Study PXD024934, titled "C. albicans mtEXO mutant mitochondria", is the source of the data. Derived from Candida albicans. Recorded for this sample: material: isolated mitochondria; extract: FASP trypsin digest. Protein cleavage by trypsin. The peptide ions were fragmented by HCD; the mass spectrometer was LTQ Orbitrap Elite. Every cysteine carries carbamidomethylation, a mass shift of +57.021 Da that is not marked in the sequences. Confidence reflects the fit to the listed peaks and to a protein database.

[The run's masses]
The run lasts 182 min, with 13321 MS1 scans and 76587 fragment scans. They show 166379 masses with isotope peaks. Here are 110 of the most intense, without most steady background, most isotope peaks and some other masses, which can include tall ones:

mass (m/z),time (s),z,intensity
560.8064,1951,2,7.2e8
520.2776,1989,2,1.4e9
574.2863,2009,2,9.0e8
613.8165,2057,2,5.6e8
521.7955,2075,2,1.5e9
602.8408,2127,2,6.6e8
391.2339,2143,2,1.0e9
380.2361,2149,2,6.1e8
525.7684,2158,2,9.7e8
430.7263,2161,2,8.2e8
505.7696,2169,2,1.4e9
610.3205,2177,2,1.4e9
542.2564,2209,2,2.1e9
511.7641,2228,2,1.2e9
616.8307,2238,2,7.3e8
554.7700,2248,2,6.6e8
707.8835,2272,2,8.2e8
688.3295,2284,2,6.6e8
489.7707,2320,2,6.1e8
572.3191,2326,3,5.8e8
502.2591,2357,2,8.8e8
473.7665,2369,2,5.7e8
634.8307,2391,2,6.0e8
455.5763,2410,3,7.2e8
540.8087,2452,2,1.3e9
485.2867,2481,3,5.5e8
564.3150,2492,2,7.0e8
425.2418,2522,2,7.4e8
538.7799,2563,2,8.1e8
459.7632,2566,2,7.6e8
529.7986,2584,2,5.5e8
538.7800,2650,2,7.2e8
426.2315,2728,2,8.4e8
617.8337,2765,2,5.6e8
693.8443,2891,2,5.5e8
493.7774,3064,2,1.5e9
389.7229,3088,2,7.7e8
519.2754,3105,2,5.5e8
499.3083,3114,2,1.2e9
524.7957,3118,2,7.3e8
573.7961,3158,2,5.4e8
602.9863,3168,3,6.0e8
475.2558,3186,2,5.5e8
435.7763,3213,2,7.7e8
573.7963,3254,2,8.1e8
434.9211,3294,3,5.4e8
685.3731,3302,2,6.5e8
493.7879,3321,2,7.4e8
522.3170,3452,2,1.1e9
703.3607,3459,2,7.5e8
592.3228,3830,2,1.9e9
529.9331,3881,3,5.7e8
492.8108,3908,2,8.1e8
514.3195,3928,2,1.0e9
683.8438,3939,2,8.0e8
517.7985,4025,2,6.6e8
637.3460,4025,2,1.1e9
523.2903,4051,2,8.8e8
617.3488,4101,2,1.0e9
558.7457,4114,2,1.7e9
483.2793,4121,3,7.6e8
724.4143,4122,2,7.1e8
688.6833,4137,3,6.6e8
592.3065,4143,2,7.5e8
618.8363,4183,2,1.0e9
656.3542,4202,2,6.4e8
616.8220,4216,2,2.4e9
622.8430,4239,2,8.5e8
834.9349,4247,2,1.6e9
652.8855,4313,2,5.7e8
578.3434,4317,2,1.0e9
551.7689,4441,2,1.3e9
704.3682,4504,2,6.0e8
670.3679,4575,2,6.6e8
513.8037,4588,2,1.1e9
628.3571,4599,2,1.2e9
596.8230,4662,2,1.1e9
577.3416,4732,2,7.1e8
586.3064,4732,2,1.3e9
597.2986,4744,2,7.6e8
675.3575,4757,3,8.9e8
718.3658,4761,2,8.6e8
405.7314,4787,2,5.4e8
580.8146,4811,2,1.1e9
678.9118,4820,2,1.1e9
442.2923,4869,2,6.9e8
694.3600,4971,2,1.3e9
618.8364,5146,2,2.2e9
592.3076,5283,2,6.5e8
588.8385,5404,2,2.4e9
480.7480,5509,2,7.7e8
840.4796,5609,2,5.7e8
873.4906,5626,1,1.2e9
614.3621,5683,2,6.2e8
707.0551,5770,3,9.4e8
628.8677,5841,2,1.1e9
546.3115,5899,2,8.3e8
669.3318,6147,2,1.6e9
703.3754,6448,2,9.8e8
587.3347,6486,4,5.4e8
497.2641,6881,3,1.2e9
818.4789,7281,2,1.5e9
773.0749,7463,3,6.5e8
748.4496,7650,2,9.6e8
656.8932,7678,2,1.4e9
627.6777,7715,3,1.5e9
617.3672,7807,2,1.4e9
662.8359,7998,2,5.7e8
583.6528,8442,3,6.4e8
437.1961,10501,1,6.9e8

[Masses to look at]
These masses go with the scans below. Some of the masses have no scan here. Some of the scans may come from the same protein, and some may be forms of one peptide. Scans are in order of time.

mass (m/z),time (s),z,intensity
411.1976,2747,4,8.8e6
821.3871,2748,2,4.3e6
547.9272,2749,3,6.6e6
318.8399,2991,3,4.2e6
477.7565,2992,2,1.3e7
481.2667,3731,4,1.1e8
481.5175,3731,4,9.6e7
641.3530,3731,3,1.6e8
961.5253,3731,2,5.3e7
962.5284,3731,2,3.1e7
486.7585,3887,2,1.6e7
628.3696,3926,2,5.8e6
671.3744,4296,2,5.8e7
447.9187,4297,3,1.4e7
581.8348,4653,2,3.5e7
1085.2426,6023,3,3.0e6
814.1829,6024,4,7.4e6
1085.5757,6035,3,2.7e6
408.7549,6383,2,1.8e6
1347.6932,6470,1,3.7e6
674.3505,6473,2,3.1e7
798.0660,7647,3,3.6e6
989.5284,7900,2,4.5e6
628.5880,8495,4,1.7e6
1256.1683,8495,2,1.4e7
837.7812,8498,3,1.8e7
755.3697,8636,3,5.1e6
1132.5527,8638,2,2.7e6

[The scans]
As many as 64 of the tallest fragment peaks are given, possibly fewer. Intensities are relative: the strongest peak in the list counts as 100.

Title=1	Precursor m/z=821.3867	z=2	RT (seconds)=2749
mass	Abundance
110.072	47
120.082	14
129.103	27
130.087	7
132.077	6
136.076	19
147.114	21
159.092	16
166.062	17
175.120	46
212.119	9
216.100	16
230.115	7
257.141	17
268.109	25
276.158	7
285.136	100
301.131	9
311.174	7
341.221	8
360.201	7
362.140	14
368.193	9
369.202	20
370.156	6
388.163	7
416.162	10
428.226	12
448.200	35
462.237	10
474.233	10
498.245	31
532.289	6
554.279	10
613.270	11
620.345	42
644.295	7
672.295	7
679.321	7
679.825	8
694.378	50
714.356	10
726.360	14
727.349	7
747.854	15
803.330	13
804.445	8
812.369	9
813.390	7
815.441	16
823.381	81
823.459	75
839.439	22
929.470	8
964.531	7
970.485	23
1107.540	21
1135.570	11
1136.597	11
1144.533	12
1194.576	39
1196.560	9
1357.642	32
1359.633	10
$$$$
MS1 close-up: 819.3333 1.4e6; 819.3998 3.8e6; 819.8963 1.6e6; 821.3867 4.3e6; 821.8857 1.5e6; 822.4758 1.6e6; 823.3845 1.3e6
ID: FHYSHMIIDEGHR, probability 0.99
Annotation: {"285.14": "b2", "110.07": "immonium H", "175.12": "y1", "1194.58": "y10", "448.20": "b3", "1357.64": "y11", "498.25": "y4", "970.49": "y8", "839.44": "y7", "1107.54": "y9", "369.20": "y3", "136.08": "immonium Y", "257.14": "a2", "747.85": "y12(2+)", "726.36": "y6", "120.08": "immonium F", "803.33": "b6", "1144.53": "b9", "613.27": "y5", "554.28": "y9(2+)", "301.13": "internal-HY", "679.83": "y11(2+) M+1", "672.30": "b5", "388.16": "internal-HYS", "644.30": "a5", "679.32": "y11(2+)", "370.16": "internal-HYS-H2O"}

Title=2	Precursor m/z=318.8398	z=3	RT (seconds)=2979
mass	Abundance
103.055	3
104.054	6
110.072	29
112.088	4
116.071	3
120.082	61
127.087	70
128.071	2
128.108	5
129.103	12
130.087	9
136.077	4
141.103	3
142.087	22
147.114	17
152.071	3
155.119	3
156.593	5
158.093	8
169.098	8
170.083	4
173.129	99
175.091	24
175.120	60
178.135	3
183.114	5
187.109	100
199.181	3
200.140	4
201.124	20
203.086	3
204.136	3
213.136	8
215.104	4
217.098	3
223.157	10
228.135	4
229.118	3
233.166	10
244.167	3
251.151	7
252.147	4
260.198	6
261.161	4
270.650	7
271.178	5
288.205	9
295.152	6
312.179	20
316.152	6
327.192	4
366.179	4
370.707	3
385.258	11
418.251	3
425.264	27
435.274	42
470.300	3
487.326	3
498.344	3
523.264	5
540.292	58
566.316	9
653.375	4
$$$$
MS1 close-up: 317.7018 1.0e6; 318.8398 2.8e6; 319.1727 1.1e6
ID: DVSLDLHR, probability 0.99
Annotation: {"187.11": "a2", "175.12": "y1", "540.29": "y4", "110.07": "immonium H", "425.26": "y3", "312.18": "y2", "158.09": "y1-NH3", "213.14": "y3(2+)", "270.65": "y4(2+)", "295.15": "y2-NH3", "316.15": "internal-SLD", "156.59": "y2(2+)", "523.26": "y4-NH3", "215.10": "b2", "327.19": "y5(2+)", "112.09": "immonium R-NH3", "366.18": "internal-DLH", "653.38": "y5", "370.71": "y6(2+)"}

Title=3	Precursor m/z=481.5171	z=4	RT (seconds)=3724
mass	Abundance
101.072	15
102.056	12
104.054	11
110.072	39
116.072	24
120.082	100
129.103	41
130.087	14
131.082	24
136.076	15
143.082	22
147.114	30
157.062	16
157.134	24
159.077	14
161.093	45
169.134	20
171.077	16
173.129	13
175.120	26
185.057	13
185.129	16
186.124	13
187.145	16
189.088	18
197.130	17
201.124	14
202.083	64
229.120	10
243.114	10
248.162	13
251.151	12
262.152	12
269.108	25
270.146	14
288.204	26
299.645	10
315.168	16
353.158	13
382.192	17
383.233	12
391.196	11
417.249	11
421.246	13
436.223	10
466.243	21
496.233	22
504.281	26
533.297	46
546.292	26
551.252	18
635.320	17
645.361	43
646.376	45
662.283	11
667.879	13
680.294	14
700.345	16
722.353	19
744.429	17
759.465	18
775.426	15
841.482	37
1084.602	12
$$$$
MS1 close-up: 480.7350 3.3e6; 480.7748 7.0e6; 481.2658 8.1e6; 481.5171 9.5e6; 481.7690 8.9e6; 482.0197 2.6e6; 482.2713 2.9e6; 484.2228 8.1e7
ID: TSALSQHIDKPVVEEIR with an M+1 precursor, probability 0.99
Annotation: {"161.09": "a2", "645.36": "y5", "110.07": "immonium H", "841.48": "y7", "175.12": "y1", "546.29": "y4", "288.20": "y2", "466.24": "internal-LSQH", "189.09": "b2", "744.43": "y6", "171.08": "b2-H2O", "775.43": "y13(2+)", "101.07": "immonium Q", "353.16": "internal-SQH", "667.88": "y11(2+)", "421.25": "y7(2+)", "102.06": "immonium E", "1084.60": "y9", "417.25": "y3"}

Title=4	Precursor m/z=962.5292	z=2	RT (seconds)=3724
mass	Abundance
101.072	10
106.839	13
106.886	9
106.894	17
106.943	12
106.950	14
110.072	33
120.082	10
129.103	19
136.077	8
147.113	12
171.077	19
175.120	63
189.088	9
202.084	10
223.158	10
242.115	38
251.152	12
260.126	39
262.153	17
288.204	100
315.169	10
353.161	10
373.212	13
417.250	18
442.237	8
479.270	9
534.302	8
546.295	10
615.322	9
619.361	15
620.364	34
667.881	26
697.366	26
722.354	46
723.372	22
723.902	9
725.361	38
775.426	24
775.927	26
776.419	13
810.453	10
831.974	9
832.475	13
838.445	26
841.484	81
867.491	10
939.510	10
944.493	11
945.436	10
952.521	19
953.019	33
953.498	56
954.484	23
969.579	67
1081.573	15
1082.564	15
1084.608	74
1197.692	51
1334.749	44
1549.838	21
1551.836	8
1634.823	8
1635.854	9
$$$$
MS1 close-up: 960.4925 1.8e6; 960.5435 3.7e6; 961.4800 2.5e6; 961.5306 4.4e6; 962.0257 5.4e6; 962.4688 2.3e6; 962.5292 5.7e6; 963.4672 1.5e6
ID: TSALSQHIDKPVVEEIR with an M+2 precursor, probability 0.99
Annotation: {"288.20": "y2", "841.48": "y7", "1084.61": "y9", "969.58": "y8", "175.12": "y1", "1197.69": "y10", "1334.75": "y11", "260.13": "b3", "242.12": "b3-H2O", "725.36": "b7", "953.02": "precursor-NH3(2+)", "110.07": "immonium H", "667.88": "y11(2+)", "697.37": "a7", "838.45": "b8", "775.93": "y13(2+) M+1", "775.43": "y13(2+)", "1549.84": "y13", "171.08": "b2-H2O", "952.52": "precursor-H2O(2+)", "417.25": "y3", "1081.57": "b10", "832.48": "y14(2+) M+1", "373.21": "b4", "251.15": "internal-HI", "353.16": "internal-SQH", "546.30": "y4", "867.49": "y15(2+)", "810.45": "a8", "101.07": "immonium Q", "223.16": "internal-HI-CO", "831.97": "y14(2+)", "189.09": "b2", "534.30": "y9-NH3(2+)", "442.24": "b5-H2O"}

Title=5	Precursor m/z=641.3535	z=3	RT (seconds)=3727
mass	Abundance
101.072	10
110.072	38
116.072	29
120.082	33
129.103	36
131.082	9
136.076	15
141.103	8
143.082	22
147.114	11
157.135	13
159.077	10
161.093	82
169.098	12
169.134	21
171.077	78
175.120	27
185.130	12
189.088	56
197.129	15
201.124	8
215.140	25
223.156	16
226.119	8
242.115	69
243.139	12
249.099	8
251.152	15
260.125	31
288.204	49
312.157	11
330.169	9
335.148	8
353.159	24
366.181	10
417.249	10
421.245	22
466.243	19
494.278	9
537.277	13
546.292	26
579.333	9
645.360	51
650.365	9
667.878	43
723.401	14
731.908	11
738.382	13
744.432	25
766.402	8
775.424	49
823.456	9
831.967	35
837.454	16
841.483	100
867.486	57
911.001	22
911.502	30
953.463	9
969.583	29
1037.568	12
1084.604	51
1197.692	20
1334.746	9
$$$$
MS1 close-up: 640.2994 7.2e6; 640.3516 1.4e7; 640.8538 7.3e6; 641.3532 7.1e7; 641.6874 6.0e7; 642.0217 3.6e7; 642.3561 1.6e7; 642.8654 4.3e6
ID: TSALSQHIDKPVVEEIR, probability 0.99
Annotation: {"841.48": "y7", "161.09": "a2", "171.08": "b2-H2O", "242.12": "b3-H2O", "867.49": "y15(2+)", "189.09": "b2", "645.36": "y5", "1084.60": "y9", "775.42": "y13(2+)", "288.20": "y2", "667.88": "y11(2+)", "110.07": "immonium H", "831.97": "y14(2+)", "260.13": "b3", "911.50": "y16(2+) M+1", "969.58": "y8", "175.12": "y1", "546.29": "y4", "744.43": "y6", "353.16": "internal-SQH", "421.25": "y7(2+)", "911.00": "y16(2+)", "169.13": "internal-PV-CO", "1197.69": "y10", "466.24": "internal-LSQH", "223.16": "internal-HI-CO", "251.15": "internal-HI", "197.13": "internal-PV", "723.40": "y12-NH3(2+)", "157.14": "internal-AL-CO", "185.13": "internal-AL", "731.91": "y12(2+)", "417.25": "y3", "366.18": "internal-HID", "159.08": "internal-SA", "101.07": "immonium Q", "131.08": "internal-SA-CO", "494.28": "internal-HIDK", "1334.75": "y11", "201.12": "internal-LS", "335.15": "internal-SQH-H2O"}
Further peaks fit a co-eluting peptide: LESIVVQSYNK (2+), giving y1 147.11, b3 330.17, y6 738.38, y7 837.45, y9 1037.57

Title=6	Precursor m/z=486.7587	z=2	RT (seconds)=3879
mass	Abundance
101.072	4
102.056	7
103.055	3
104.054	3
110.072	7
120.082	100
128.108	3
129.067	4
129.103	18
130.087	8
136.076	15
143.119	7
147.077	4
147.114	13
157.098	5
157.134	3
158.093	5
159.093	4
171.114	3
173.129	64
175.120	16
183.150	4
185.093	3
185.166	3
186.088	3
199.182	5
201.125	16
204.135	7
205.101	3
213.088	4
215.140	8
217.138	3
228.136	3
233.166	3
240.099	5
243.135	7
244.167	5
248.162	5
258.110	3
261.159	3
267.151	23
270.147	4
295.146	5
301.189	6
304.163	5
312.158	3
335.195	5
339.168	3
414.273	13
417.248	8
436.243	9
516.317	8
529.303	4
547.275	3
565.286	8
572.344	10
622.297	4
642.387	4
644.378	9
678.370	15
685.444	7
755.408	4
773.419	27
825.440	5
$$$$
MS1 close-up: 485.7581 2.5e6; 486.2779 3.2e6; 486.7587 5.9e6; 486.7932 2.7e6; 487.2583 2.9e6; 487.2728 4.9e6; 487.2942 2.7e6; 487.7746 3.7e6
ID: FFIETSTK, probability 0.99
Annotation: {"120.08": "immonium F", "267.15": "a2", "129.10": "y1-H2O", "678.37": "y6", "147.11": "y1", "436.24": "y4", "565.29": "y5", "130.09": "y1-NH3", "102.06": "immonium E", "335.20": "y3", "825.44": "y7", "295.15": "b2", "248.16": "y2", "547.28": "y5-H2O"}
Further peaks fit a co-eluting peptide: SIEQVLER (2+), giving y1 175.12, b2 201.13, y2 304.16, y3 417.25, y4 516.32, y5 644.38, y6 773.42

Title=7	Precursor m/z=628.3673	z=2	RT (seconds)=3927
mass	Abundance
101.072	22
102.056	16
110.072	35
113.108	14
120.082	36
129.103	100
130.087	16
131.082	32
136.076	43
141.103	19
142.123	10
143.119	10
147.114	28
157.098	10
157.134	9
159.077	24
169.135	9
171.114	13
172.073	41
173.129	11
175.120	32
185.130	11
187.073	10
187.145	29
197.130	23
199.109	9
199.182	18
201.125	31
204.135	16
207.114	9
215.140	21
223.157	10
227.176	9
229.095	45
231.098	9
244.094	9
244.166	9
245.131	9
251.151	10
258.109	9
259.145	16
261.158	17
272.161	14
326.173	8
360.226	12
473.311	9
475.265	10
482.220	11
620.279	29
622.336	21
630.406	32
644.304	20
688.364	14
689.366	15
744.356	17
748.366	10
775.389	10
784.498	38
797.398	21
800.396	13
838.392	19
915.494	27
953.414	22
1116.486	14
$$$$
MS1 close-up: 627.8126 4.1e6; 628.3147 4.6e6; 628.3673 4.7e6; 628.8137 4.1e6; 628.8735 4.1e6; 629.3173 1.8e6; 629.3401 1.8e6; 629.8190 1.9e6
ID: ITEQPTILVGGK, probability 0.99
Annotation: {"129.10": "y1-H2O", "784.50": "y8", "187.15": "a2", "147.11": "y1", "197.13": "b2-H2O", "101.07": "immonium Q", "215.14": "b2", "261.16": "y3", "102.06": "immonium E", "204.14": "y2", "130.09": "y1-NH3", "360.23": "y4", "473.31": "y5", "326.17": "b3-H2O"}

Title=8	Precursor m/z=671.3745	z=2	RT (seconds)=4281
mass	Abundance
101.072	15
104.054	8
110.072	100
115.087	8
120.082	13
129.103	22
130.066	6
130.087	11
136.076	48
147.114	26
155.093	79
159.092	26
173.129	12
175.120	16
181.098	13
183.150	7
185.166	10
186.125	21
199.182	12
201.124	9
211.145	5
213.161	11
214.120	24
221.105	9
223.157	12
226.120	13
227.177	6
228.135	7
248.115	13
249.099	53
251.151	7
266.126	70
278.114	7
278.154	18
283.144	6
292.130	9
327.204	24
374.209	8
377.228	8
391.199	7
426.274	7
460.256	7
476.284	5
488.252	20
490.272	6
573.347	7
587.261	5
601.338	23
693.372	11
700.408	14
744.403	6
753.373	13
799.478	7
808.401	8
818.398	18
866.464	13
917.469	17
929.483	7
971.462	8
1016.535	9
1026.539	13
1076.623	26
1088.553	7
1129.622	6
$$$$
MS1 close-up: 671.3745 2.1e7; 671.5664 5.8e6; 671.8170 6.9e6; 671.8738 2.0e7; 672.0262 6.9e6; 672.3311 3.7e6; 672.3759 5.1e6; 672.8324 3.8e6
ID: HQPIYNIVVMK, probability 0.99
Annotation: {"110.07": "immonium H", "266.13": "b2", "249.10": "b2-NH3", "136.08": "immonium Y", "147.11": "y1", "1076.62": "y9", "327.20": "internal-NIV", "601.34": "internal-PIYNI", "129.10": "y1-H2O", "488.25": "internal-PIYN", "278.15": "y2", "101.07": "immonium Q", "700.41": "internal-PIYNIV", "866.46": "b7", "753.37": "b6", "248.12": "b2-H2O", "130.09": "y1-NH3", "377.23": "y3", "374.21": "internal-PIY", "104.05": "immonium M", "426.27": "internal-NIVV", "391.20": "internal-IYN", "490.27": "internal-YNIV"}

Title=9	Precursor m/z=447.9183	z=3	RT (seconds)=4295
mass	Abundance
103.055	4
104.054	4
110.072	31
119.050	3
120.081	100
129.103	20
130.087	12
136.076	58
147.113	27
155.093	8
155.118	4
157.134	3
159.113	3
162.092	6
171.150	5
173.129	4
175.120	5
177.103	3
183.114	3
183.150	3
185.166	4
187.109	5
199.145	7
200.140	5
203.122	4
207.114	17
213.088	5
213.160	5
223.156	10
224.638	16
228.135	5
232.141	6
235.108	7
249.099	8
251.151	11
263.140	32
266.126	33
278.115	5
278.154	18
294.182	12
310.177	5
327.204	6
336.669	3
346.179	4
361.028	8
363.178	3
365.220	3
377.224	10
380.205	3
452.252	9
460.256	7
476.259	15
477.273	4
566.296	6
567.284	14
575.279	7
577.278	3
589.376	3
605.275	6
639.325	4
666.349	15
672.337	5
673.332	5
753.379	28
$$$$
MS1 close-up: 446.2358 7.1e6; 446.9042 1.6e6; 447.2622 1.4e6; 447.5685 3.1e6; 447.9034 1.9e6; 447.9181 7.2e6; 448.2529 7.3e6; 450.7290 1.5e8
Same neutral mass as scan 8, at another charge and at about the same time. Shared peaks include that scan's b2, y1, y2 and y3.
ID: HQPIYNIVVMK, probability 0.99
Annotation: {"136.08": "immonium Y", "266.13": "b2", "110.07": "immonium H", "147.11": "y1", "129.10": "y1-H2O", "278.15": "y2", "476.26": "b4", "130.09": "y1-NH3", "377.22": "y3", "249.10": "b2-NH3", "327.20": "internal-NIV", "104.05": "immonium M", "639.33": "b5", "363.18": "b3", "589.38": "y5"}

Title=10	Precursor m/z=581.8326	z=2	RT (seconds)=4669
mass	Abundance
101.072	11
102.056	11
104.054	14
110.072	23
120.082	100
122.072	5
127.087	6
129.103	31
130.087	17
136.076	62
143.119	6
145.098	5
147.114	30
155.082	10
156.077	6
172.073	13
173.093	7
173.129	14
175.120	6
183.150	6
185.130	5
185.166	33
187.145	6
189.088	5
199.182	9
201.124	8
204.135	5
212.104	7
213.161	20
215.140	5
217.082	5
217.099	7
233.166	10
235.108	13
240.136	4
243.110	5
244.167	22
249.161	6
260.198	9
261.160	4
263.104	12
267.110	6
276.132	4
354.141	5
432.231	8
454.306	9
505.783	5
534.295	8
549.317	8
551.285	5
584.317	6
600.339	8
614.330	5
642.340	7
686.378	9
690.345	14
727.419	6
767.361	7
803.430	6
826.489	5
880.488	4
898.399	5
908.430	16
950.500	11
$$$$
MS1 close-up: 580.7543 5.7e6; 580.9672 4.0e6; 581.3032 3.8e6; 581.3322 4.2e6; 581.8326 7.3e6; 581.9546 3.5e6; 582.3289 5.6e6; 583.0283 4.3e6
ID: IVFLGDQSVGK, probability 0.99
Annotation: {"120.08": "immonium F", "185.17": "a2", "129.10": "y1-H2O", "147.11": "y1", "213.16": "b2", "130.09": "y1-NH3", "690.35": "y7", "950.50": "y9", "101.07": "immonium Q", "803.43": "y8", "204.14": "y2"}

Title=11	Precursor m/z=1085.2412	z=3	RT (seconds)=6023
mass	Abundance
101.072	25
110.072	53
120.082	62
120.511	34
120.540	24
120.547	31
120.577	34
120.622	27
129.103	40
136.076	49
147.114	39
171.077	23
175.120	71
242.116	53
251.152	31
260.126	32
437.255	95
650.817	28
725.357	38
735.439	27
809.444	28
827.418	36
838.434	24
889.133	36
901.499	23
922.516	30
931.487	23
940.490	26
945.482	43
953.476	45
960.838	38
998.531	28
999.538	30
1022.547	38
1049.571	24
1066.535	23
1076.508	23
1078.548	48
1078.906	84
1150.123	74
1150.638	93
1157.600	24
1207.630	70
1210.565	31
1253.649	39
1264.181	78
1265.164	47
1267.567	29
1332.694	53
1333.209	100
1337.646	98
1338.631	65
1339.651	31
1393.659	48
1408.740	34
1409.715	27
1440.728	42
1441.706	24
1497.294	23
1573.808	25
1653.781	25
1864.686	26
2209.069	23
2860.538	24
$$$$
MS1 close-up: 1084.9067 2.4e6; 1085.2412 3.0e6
ID: TSALSQHIDKPVVEEIRETQELPVDYVR with an M+2 precursor, probability 0.90
Annotation: {"437.26": "y3", "1078.91": "precursor-NH3(3+)", "1264.18": "y21(2+)", "1150.12": "y19(2+)", "175.12": "y1", "1207.63": "y20(2+)", "1332.69": "y22(2+)", "242.12": "b3-H2O", "110.07": "immonium H", "136.08": "immonium Y", "1078.55": "precursor-H2O(3+)", "953.48": "b9", "725.36": "b7", "260.13": "b3", "809.44": "y13(2+)", "101.07": "immonium Q", "838.43": "b8", "171.08": "b2-H2O"}

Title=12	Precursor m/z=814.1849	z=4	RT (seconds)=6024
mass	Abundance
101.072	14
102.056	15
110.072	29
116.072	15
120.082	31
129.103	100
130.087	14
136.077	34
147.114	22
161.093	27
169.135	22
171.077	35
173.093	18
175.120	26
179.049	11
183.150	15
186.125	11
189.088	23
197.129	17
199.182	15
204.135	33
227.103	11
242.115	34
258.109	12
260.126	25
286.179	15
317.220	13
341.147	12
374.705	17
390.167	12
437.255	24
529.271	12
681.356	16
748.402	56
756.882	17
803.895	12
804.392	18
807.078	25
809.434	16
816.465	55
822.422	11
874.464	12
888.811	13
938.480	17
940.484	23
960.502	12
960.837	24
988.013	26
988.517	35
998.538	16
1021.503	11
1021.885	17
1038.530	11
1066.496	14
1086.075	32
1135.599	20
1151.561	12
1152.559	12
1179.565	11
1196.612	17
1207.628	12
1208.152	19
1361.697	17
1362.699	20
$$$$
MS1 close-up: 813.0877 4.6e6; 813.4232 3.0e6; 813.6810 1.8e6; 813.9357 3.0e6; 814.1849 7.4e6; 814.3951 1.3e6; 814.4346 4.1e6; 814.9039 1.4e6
ID: TSALSQHIDKPVVEEIRETQELPVDYVR with an M+2 precursor, probability 0.90
Annotation: {"748.40": "y6", "988.52": "y16(2+) M+1", "171.08": "b2-H2O", "136.08": "immonium Y", "242.12": "b3-H2O", "1086.08": "y18(2+)", "110.07": "immonium H", "161.09": "a2", "175.12": "y1", "988.01": "y16(2+)", "260.13": "b3", "960.84": "y24(3+) M+1", "437.26": "y3", "189.09": "b2", "938.48": "y15(2+)", "374.71": "y6(2+)", "1021.89": "y26(3+)", "809.43": "y13(2+)", "102.06": "immonium E", "101.07": "immonium Q", "888.81": "y22(3+)", "960.50": "y24(3+)", "874.46": "b16(2+)", "1207.63": "y20(2+)"}

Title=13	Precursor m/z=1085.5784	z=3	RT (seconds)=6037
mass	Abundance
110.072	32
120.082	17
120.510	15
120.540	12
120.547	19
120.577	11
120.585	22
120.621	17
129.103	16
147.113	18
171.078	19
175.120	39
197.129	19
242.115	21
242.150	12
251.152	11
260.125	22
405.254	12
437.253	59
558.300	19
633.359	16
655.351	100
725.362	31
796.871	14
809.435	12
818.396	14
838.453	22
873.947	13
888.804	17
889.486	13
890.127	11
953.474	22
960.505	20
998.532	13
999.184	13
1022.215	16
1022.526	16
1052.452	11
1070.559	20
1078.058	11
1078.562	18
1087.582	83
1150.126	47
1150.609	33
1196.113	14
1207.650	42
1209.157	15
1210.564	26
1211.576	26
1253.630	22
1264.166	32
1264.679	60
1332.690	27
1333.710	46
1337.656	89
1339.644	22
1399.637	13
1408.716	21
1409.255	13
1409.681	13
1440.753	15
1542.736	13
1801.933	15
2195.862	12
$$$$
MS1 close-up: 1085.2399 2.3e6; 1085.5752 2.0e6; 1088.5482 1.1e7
ID: TSALSQHIDKPVVEEIRETQELPVDYVR with an M+3 precursor, probability 0.90
Annotation: {"437.25": "y3", "1150.13": "y19(2+)", "1207.65": "y20(2+)", "175.12": "y1", "110.07": "immonium H", "1264.17": "y21(2+)", "725.36": "b7", "1332.69": "y22(2+)", "260.13": "b3", "953.47": "b9", "838.45": "b8", "242.12": "b3-H2O", "171.08": "b2-H2O", "1078.56": "precursor-H2O(3+)", "1196.11": "b21(2+)", "873.95": "y14(2+)", "809.44": "y13(2+)"}

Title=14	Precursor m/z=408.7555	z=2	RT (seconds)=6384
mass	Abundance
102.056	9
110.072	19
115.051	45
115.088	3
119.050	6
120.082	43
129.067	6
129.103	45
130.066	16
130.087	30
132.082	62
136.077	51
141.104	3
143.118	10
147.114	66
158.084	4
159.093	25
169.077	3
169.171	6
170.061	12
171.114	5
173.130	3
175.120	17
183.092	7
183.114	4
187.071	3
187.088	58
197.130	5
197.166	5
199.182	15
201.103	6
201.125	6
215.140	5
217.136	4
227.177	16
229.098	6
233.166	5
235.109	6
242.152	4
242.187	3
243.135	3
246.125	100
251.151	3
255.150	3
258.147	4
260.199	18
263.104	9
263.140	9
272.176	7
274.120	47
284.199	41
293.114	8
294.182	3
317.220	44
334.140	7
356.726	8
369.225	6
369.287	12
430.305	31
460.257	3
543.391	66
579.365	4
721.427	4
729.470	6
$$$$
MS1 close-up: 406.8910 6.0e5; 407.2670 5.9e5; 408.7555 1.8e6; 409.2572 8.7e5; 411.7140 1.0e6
ID: SWLLGLK, probability 0.99
Annotation: {"246.13": "a2", "147.11": "y1", "543.39": "y5", "274.12": "b2", "129.10": "y1-H2O", "317.22": "y3", "284.20": "internal-LLG", "430.31": "y4", "130.09": "y1-NH3", "159.09": "immonium W", "260.20": "y2", "227.18": "internal-LL", "199.18": "internal-LL-CO", "143.12": "internal-LG-CO", "356.73": "y6-NH3(2+)", "729.47": "y6", "171.11": "internal-LG", "242.19": "y2-H2O"}

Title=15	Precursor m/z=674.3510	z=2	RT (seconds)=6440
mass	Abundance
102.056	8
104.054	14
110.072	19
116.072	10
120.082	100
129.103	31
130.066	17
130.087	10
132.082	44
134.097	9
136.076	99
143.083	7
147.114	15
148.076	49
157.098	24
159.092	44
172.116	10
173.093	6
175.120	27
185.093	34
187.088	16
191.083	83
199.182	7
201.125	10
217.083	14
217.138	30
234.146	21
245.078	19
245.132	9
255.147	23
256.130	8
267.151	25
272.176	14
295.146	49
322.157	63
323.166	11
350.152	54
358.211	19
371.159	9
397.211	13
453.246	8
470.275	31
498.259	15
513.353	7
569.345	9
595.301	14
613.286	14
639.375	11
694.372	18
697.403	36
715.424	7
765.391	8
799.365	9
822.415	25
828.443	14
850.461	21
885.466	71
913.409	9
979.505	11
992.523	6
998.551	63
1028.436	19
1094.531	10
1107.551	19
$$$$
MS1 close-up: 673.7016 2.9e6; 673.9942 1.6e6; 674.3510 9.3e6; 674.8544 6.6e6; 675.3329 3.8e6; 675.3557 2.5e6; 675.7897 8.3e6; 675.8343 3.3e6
ID: YWLGMGAVPTPR, probability 0.99
Annotation: {"136.08": "immonium Y", "885.47": "y9", "998.55": "y10", "322.16": "a2", "350.15": "b2", "159.09": "immonium W", "697.40": "y7", "470.28": "y4", "175.12": "y1", "255.15": "y2-NH3", "104.05": "immonium M", "272.18": "y2", "828.44": "y8", "569.35": "y5", "453.25": "y4-NH3"}

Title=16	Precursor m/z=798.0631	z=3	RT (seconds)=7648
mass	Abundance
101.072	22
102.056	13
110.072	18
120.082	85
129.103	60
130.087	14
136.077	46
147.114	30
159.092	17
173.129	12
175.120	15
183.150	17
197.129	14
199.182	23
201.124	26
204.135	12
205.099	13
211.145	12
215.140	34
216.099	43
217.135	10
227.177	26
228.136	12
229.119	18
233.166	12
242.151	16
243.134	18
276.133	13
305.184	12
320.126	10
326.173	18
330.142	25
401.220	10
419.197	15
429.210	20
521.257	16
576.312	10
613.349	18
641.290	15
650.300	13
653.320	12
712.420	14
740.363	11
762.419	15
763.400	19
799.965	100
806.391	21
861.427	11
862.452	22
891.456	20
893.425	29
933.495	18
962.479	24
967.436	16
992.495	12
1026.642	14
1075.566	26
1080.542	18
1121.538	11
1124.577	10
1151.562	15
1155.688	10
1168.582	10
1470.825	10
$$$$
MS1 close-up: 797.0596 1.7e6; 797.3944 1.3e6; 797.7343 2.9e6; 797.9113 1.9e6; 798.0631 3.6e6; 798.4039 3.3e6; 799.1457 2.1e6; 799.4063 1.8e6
ID: KICNHPFVFEEVESVLNSSR with an M+1 precursor, probability 0.65; else KICN[+0.9840]HPFVFEEVESVLNSSR, probability 0.20
Deamidation and a 13C precursor both add about 1 Da.
Annotation, taking the likeliest candidate: {"120.08": "immonium F", "806.39": "b13-H2O(2+)", "891.46": "y8", "110.07": "immonium H", "175.12": "y1", "762.42": "y7", "102.06": "immonium E", "653.32": "b5", "861.43": "y15-NH3(2+)", "576.31": "y5"}

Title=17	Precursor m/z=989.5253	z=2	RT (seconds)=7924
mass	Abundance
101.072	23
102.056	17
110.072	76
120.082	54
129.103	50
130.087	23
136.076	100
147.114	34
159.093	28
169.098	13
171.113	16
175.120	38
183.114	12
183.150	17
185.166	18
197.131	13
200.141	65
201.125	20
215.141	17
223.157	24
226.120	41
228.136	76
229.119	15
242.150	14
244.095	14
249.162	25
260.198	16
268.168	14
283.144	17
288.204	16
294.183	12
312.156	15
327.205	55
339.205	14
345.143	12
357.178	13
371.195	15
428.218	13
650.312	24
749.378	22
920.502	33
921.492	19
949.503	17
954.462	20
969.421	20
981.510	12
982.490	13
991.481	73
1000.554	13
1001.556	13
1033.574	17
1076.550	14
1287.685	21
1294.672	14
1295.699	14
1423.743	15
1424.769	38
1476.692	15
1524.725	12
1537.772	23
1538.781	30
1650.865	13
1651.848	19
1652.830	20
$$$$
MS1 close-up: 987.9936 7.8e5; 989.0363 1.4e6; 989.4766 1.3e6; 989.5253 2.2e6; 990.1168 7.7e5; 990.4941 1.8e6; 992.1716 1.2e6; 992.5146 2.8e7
ID: NLVIDQN[+0.9840]FINNQYLLR, probability 0.90
Annotation: {"136.08": "immonium Y", "228.14": "b2", "200.14": "a2", "327.21": "b3", "120.08": "immonium F", "175.12": "y1", "920.50": "y7", "1538.78": "y12", "101.07": "immonium Q", "1651.85": "y13", "1033.57": "y8", "288.20": "y2", "1423.74": "y11", "1295.70": "y10", "357.18": "internal-IDQ"}

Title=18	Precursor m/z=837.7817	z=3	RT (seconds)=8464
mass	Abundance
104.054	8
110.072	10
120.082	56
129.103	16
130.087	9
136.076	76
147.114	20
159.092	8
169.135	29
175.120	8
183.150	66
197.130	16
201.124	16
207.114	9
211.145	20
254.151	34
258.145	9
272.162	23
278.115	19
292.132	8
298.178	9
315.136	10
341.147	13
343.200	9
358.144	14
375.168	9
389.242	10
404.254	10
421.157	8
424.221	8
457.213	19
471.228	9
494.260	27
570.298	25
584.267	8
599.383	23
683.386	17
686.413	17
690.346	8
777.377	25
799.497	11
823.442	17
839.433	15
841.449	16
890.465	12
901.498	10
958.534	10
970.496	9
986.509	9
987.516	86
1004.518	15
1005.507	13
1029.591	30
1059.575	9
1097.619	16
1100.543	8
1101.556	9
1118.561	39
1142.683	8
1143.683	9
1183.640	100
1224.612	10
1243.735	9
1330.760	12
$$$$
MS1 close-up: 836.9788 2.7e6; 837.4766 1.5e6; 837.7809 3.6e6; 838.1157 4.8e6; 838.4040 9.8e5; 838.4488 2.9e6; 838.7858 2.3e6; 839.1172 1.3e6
ID: LPMEVIGTYNPIPVPLSGNDSGLK, probability 0.99
Annotation: {"1183.64": "y12", "987.52": "y10", "136.08": "immonium Y", "183.15": "a2", "1118.56": "b10", "169.14": "internal-PV-CO", "494.26": "y10(2+)", "777.38": "y8", "570.30": "b5", "211.15": "b2", "147.11": "y1", "278.12": "internal-YN", "457.21": "internal-PMEV", "823.44": "b8-H2O", "683.39": "b6", "129.10": "y1-H2O", "841.45": "b8", "197.13": "internal-PV", "201.12": "internal-LS", "1004.52": "b9", "358.14": "internal-PME", "890.47": "y9", "404.25": "y4", "986.51": "b9-H2O", "1101.56": "b10-H2O M+1", "471.23": "b4", "258.15": "internal-LSG", "130.09": "y1-NH3", "375.17": "internal-YNP", "970.50": "y10-NH3", "298.18": "internal-PLS", "104.05": "immonium M", "690.35": "y7", "584.27": "internal-PLSGND", "1100.54": "b10-H2O"}
Further peaks fit a co-eluting peptide: ASLASTITELSPILEK (2+), giving b3 272.16, b4 343.20, y3 389.24, y5 599.38, y6 686.41, y7 799.50, y9 1029.59, y12 1330.76

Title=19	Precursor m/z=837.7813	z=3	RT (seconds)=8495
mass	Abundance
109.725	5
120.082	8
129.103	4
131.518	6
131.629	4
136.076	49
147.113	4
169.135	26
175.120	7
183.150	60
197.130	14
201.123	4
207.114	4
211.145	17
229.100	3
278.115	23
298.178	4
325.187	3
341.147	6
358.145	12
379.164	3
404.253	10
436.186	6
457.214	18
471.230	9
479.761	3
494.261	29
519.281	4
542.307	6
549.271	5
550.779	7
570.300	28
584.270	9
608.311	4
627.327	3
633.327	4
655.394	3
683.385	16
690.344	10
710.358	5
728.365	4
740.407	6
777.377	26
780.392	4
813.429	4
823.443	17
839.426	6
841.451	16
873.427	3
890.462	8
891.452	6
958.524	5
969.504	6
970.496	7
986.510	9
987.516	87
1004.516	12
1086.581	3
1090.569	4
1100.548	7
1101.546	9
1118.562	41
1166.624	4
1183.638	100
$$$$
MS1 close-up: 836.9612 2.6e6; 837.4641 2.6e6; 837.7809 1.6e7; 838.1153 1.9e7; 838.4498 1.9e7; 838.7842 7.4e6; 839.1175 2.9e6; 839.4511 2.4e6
Same precursor as scan 18. The peaks in common include scan 18's y1, y4, y7, y8, y9, y10, y10(2+) and y12.
ID: LPMEVIGTYNPIPVPLSGNDSGLK, probability 0.98
Annotation: {"1183.64": "y12", "987.52": "y10", "183.15": "a2", "136.08": "immonium Y", "1118.56": "b10", "494.26": "y10(2+)", "570.30": "b5", "777.38": "y8", "169.14": "internal-PV-CO", "278.12": "internal-YN", "457.21": "internal-PMEV", "823.44": "b8-H2O", "211.15": "b2", "683.39": "b6", "841.45": "b8", "197.13": "internal-PV", "1004.52": "b9", "358.15": "internal-PME", "404.25": "y4", "690.34": "y7", "986.51": "b9-H2O", "584.27": "internal-PLSGND", "471.23": "b4", "1101.55": "b10-H2O M+1", "890.46": "y9", "1100.55": "b10-H2O", "970.50": "y10-NH3", "740.41": "b7", "436.19": "internal-GTYN", "969.50": "y10-H2O", "542.31": "a5", "129.10": "y1-H2O", "147.11": "y1", "519.28": "y5", "1090.57": "a10", "633.33": "y6", "298.18": "internal-PLS", "201.12": "internal-LS", "229.10": "internal-PM", "1086.58": "y11", "325.19": "internal-NPI", "379.16": "internal-TYN"}

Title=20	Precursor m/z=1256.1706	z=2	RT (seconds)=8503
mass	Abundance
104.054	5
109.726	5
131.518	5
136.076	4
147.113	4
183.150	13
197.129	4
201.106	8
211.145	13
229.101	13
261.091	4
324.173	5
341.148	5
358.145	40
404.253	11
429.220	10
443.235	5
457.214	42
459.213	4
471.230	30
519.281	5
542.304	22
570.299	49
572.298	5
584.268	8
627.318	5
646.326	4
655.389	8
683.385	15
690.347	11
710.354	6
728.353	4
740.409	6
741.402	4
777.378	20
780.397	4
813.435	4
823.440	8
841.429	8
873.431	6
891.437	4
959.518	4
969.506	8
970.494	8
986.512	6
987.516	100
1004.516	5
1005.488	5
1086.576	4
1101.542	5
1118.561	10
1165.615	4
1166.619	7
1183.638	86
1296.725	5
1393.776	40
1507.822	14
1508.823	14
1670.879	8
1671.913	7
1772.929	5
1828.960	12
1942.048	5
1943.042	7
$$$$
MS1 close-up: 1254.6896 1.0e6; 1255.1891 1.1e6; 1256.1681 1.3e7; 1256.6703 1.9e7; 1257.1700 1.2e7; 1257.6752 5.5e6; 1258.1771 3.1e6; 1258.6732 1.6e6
Same neutral mass as scan 18, at another charge. The peaks in common include scan 18's b9, b10, y1, y4, y7, y8, y10 and y12.
ID: LPMEVIGTYNPIPVPLSGNDSGLK, probability 0.99
Annotation: {"987.52": "y10", "1183.64": "y12", "570.30": "b5", "457.21": "internal-PMEV", "358.15": "internal-PME", "1393.78": "y14", "471.23": "b4", "542.30": "a5", "777.38": "y8", "683.39": "b6", "1508.82": "y15 M+1", "1507.82": "y15", "183.15": "a2", "211.15": "b2", "229.10": "internal-PM", "1828.96": "y18", "690.35": "y7", "404.25": "y4", "1118.56": "b10", "969.51": "y10-H2O", "655.39": "a6", "584.27": "internal-PLSGND", "970.49": "y10-NH3", "823.44": "b8-H2O", "1670.88": "y16", "201.11": "internal-PM-CO", "1943.04": "y19 M+1", "1166.62": "y12-NH3", "873.43": "y9-NH3", "740.41": "b7", "986.51": "b9-H2O", "104.05": "immonium M", "627.32": "internal-PMEVIG", "1004.52": "b9", "1296.73": "y13", "1101.54": "b10-NH3", "519.28": "y5", "443.24": "a4", "1942.05": "y19", "324.17": "b3-H2O", "136.08": "immonium Y", "147.11": "y1", "261.09": "internal-ME", "197.13": "internal-PV", "1086.58": "y11"}

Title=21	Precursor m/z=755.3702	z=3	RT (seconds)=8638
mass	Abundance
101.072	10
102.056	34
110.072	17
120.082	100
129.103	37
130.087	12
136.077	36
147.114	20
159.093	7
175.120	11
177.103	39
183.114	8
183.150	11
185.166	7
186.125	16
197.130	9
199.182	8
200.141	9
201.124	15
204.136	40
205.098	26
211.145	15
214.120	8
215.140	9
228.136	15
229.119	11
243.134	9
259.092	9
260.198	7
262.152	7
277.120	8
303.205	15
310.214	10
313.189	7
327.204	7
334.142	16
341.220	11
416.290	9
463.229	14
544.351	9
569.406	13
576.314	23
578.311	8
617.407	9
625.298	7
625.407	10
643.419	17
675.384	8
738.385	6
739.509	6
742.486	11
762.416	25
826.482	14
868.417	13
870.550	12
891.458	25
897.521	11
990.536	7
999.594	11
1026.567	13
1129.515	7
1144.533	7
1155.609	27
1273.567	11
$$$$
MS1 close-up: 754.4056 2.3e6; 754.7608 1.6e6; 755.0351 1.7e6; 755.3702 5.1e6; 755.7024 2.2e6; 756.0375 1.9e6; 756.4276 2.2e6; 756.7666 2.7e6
ID: ICNHPFVFEEVESVLNSSR with an M+1 precursor, probability 0.98
Annotation: {"120.08": "immonium F", "102.06": "immonium E", "891.46": "y8", "762.42": "y7", "576.31": "y5", "110.07": "immonium H", "463.23": "y4", "868.42": "b7", "1273.57": "b10", "175.12": "y1", "675.38": "y6", "327.20": "internal-VLN", "262.15": "y2", "1144.53": "b9", "990.54": "y9"}

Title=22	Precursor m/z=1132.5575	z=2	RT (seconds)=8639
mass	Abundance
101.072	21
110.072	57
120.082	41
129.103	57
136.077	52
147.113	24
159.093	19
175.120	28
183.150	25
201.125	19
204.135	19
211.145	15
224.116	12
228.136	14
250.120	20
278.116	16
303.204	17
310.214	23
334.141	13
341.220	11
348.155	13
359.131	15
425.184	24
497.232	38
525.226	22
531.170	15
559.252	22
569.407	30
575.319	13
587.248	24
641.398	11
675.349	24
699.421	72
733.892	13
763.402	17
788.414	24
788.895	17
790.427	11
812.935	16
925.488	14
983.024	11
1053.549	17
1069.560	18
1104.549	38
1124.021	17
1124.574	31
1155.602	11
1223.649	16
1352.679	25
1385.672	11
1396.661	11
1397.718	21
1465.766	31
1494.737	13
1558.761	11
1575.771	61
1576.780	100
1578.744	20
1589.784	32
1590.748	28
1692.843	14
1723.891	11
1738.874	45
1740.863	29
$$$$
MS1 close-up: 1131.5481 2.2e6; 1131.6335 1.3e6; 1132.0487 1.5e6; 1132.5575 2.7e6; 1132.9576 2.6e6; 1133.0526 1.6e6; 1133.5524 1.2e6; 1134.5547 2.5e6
ID: ICNHPFVFEEVESVLNSSR with an M+1 precursor, probability 0.25
Annotation: {"110.07": "immonium H", "1738.87": "y15", "120.08": "immonium F", "497.23": "a4", "175.12": "y1", "525.23": "b4", "1494.74": "y13"}

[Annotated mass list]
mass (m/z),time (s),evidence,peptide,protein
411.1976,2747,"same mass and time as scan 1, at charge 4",FHYSHMIIDEGHR,STH1
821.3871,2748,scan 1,FHYSHMIIDEGHR,STH1
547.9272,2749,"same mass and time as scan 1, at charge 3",FHYSHMIIDEGHR,STH1
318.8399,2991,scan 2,DVSLDLHR,Mitochondrial 37S ribosomal protein MRPS16 (A0A1D8PQR2)
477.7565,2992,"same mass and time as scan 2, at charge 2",DVSLDLHR,Mitochondrial 37S ribosomal protein MRPS16 (A0A1D8PQR2)
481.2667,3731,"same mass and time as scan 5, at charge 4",TSALSQHIDKPVVEEIR,Mitochondrial 37S ribosomal protein MRPS16 (A0A1D8PQR2)
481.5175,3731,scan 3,TSALSQHIDKPVVEEIR with an M+1 precursor,Mitochondrial 37S ribosomal protein MRPS16 (A0A1D8PQR2)
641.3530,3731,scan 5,TSALSQHIDKPVVEEIR,Mitochondrial 37S ribosomal protein MRPS16 (A0A1D8PQR2)
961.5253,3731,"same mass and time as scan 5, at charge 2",TSALSQHIDKPVVEEIR,Mitochondrial 37S ribosomal protein MRPS16 (A0A1D8PQR2)
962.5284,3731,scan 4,TSALSQHIDKPVVEEIR with an M+2 precursor,Mitochondrial 37S ribosomal protein MRPS16 (A0A1D8PQR2)
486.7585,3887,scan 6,FFIETSTK,Rab family GTPase (A0A1D8PT80)
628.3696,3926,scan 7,ITEQPTILVGGK,STH1
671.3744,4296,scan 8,HQPIYNIVVMK,Mitochondrial 37S ribosomal protein MRPS16 (A0A1D8PQR2)
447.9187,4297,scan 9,HQPIYNIVVMK,Mitochondrial 37S ribosomal protein MRPS16 (A0A1D8PQR2)
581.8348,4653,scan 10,IVFLGDQSVGK,Rab family GTPase (A0A1D8PT80)
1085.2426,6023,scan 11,TSALSQHIDKPVVEEIRETQELPVDYVR with an M+2 precursor,Mitochondrial 37S ribosomal protein MRPS16 (A0A1D8PQR2)
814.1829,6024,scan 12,TSALSQHIDKPVVEEIRETQELPVDYVR with an M+2 precursor,Mitochondrial 37S ribosomal protein MRPS16 (A0A1D8PQR2)
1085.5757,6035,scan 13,TSALSQHIDKPVVEEIRETQELPVDYVR with an M+3 precursor,Mitochondrial 37S ribosomal protein MRPS16 (A0A1D8PQR2)
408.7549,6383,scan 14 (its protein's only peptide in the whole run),SWLLGLK,AEP3 (rests on one peptide)
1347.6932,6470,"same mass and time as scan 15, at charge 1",YWLGMGAVPTPR,Mitochondrial 37S ribosomal protein MRPS16 (A0A1D8PQR2)
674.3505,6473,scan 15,YWLGMGAVPTPR,Mitochondrial 37S ribosomal protein MRPS16 (A0A1D8PQR2)
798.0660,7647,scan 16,KICNHPFVFEEVESVLNSSR with an M+1 precursor (uncertain),STH1
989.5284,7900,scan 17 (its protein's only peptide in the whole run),NLVIDQN[+0.9840]FINNQYLLR,"Protoheme IX farnesyltransferase, mitochondrial (A0A1D8PNE8) (rests on one peptide)"
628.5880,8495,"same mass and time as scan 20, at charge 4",LPMEVIGTYNPIPVPLSGNDSGLK,Mitochondrial 37S ribosomal protein MRPS16 (A0A1D8PQR2)
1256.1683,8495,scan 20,LPMEVIGTYNPIPVPLSGNDSGLK,Mitochondrial 37S ribosomal protein MRPS16 (A0A1D8PQR2)
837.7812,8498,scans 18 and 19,LPMEVIGTYNPIPVPLSGNDSGLK,Mitochondrial 37S ribosomal protein MRPS16 (A0A1D8PQR2)
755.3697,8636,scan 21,ICNHPFVFEEVESVLNSSR with an M+1 precursor,STH1
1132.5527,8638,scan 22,ICNHPFVFEEVESVLNSSR with an M+1 precursor (only a guess),"STH1, if the peptide is right"

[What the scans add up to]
- Scans 1, 7, 16 and 21: 4 peptides of RSC chromatin remodeling complex ATPase subunit (STH1, A0A1D8PJG4). These scans cover residues 489-500, 619-631 and 790-809 of its 1302 residues. Scan 22 may belong here too.
- Scans 2, 3, 4, 5, 8, 9, 11, 12, 13, 15, 18, 19 and 20: 6 peptides of Mitochondrial 37S ribosomal protein MRPS16 (CAALFM_C701020CA, A0A1D8PQR2). These scans cover residues 60-70, 78-101, 104-111, 114-125 and 143-170 of its 173 residues.
- Scans 6 and 10: 2 peptides of Rab family GTPase (CAALFM_CR06520CA, A0A1D8PT80). These scans cover residues 14-24 and 152-159 of its 219 residues.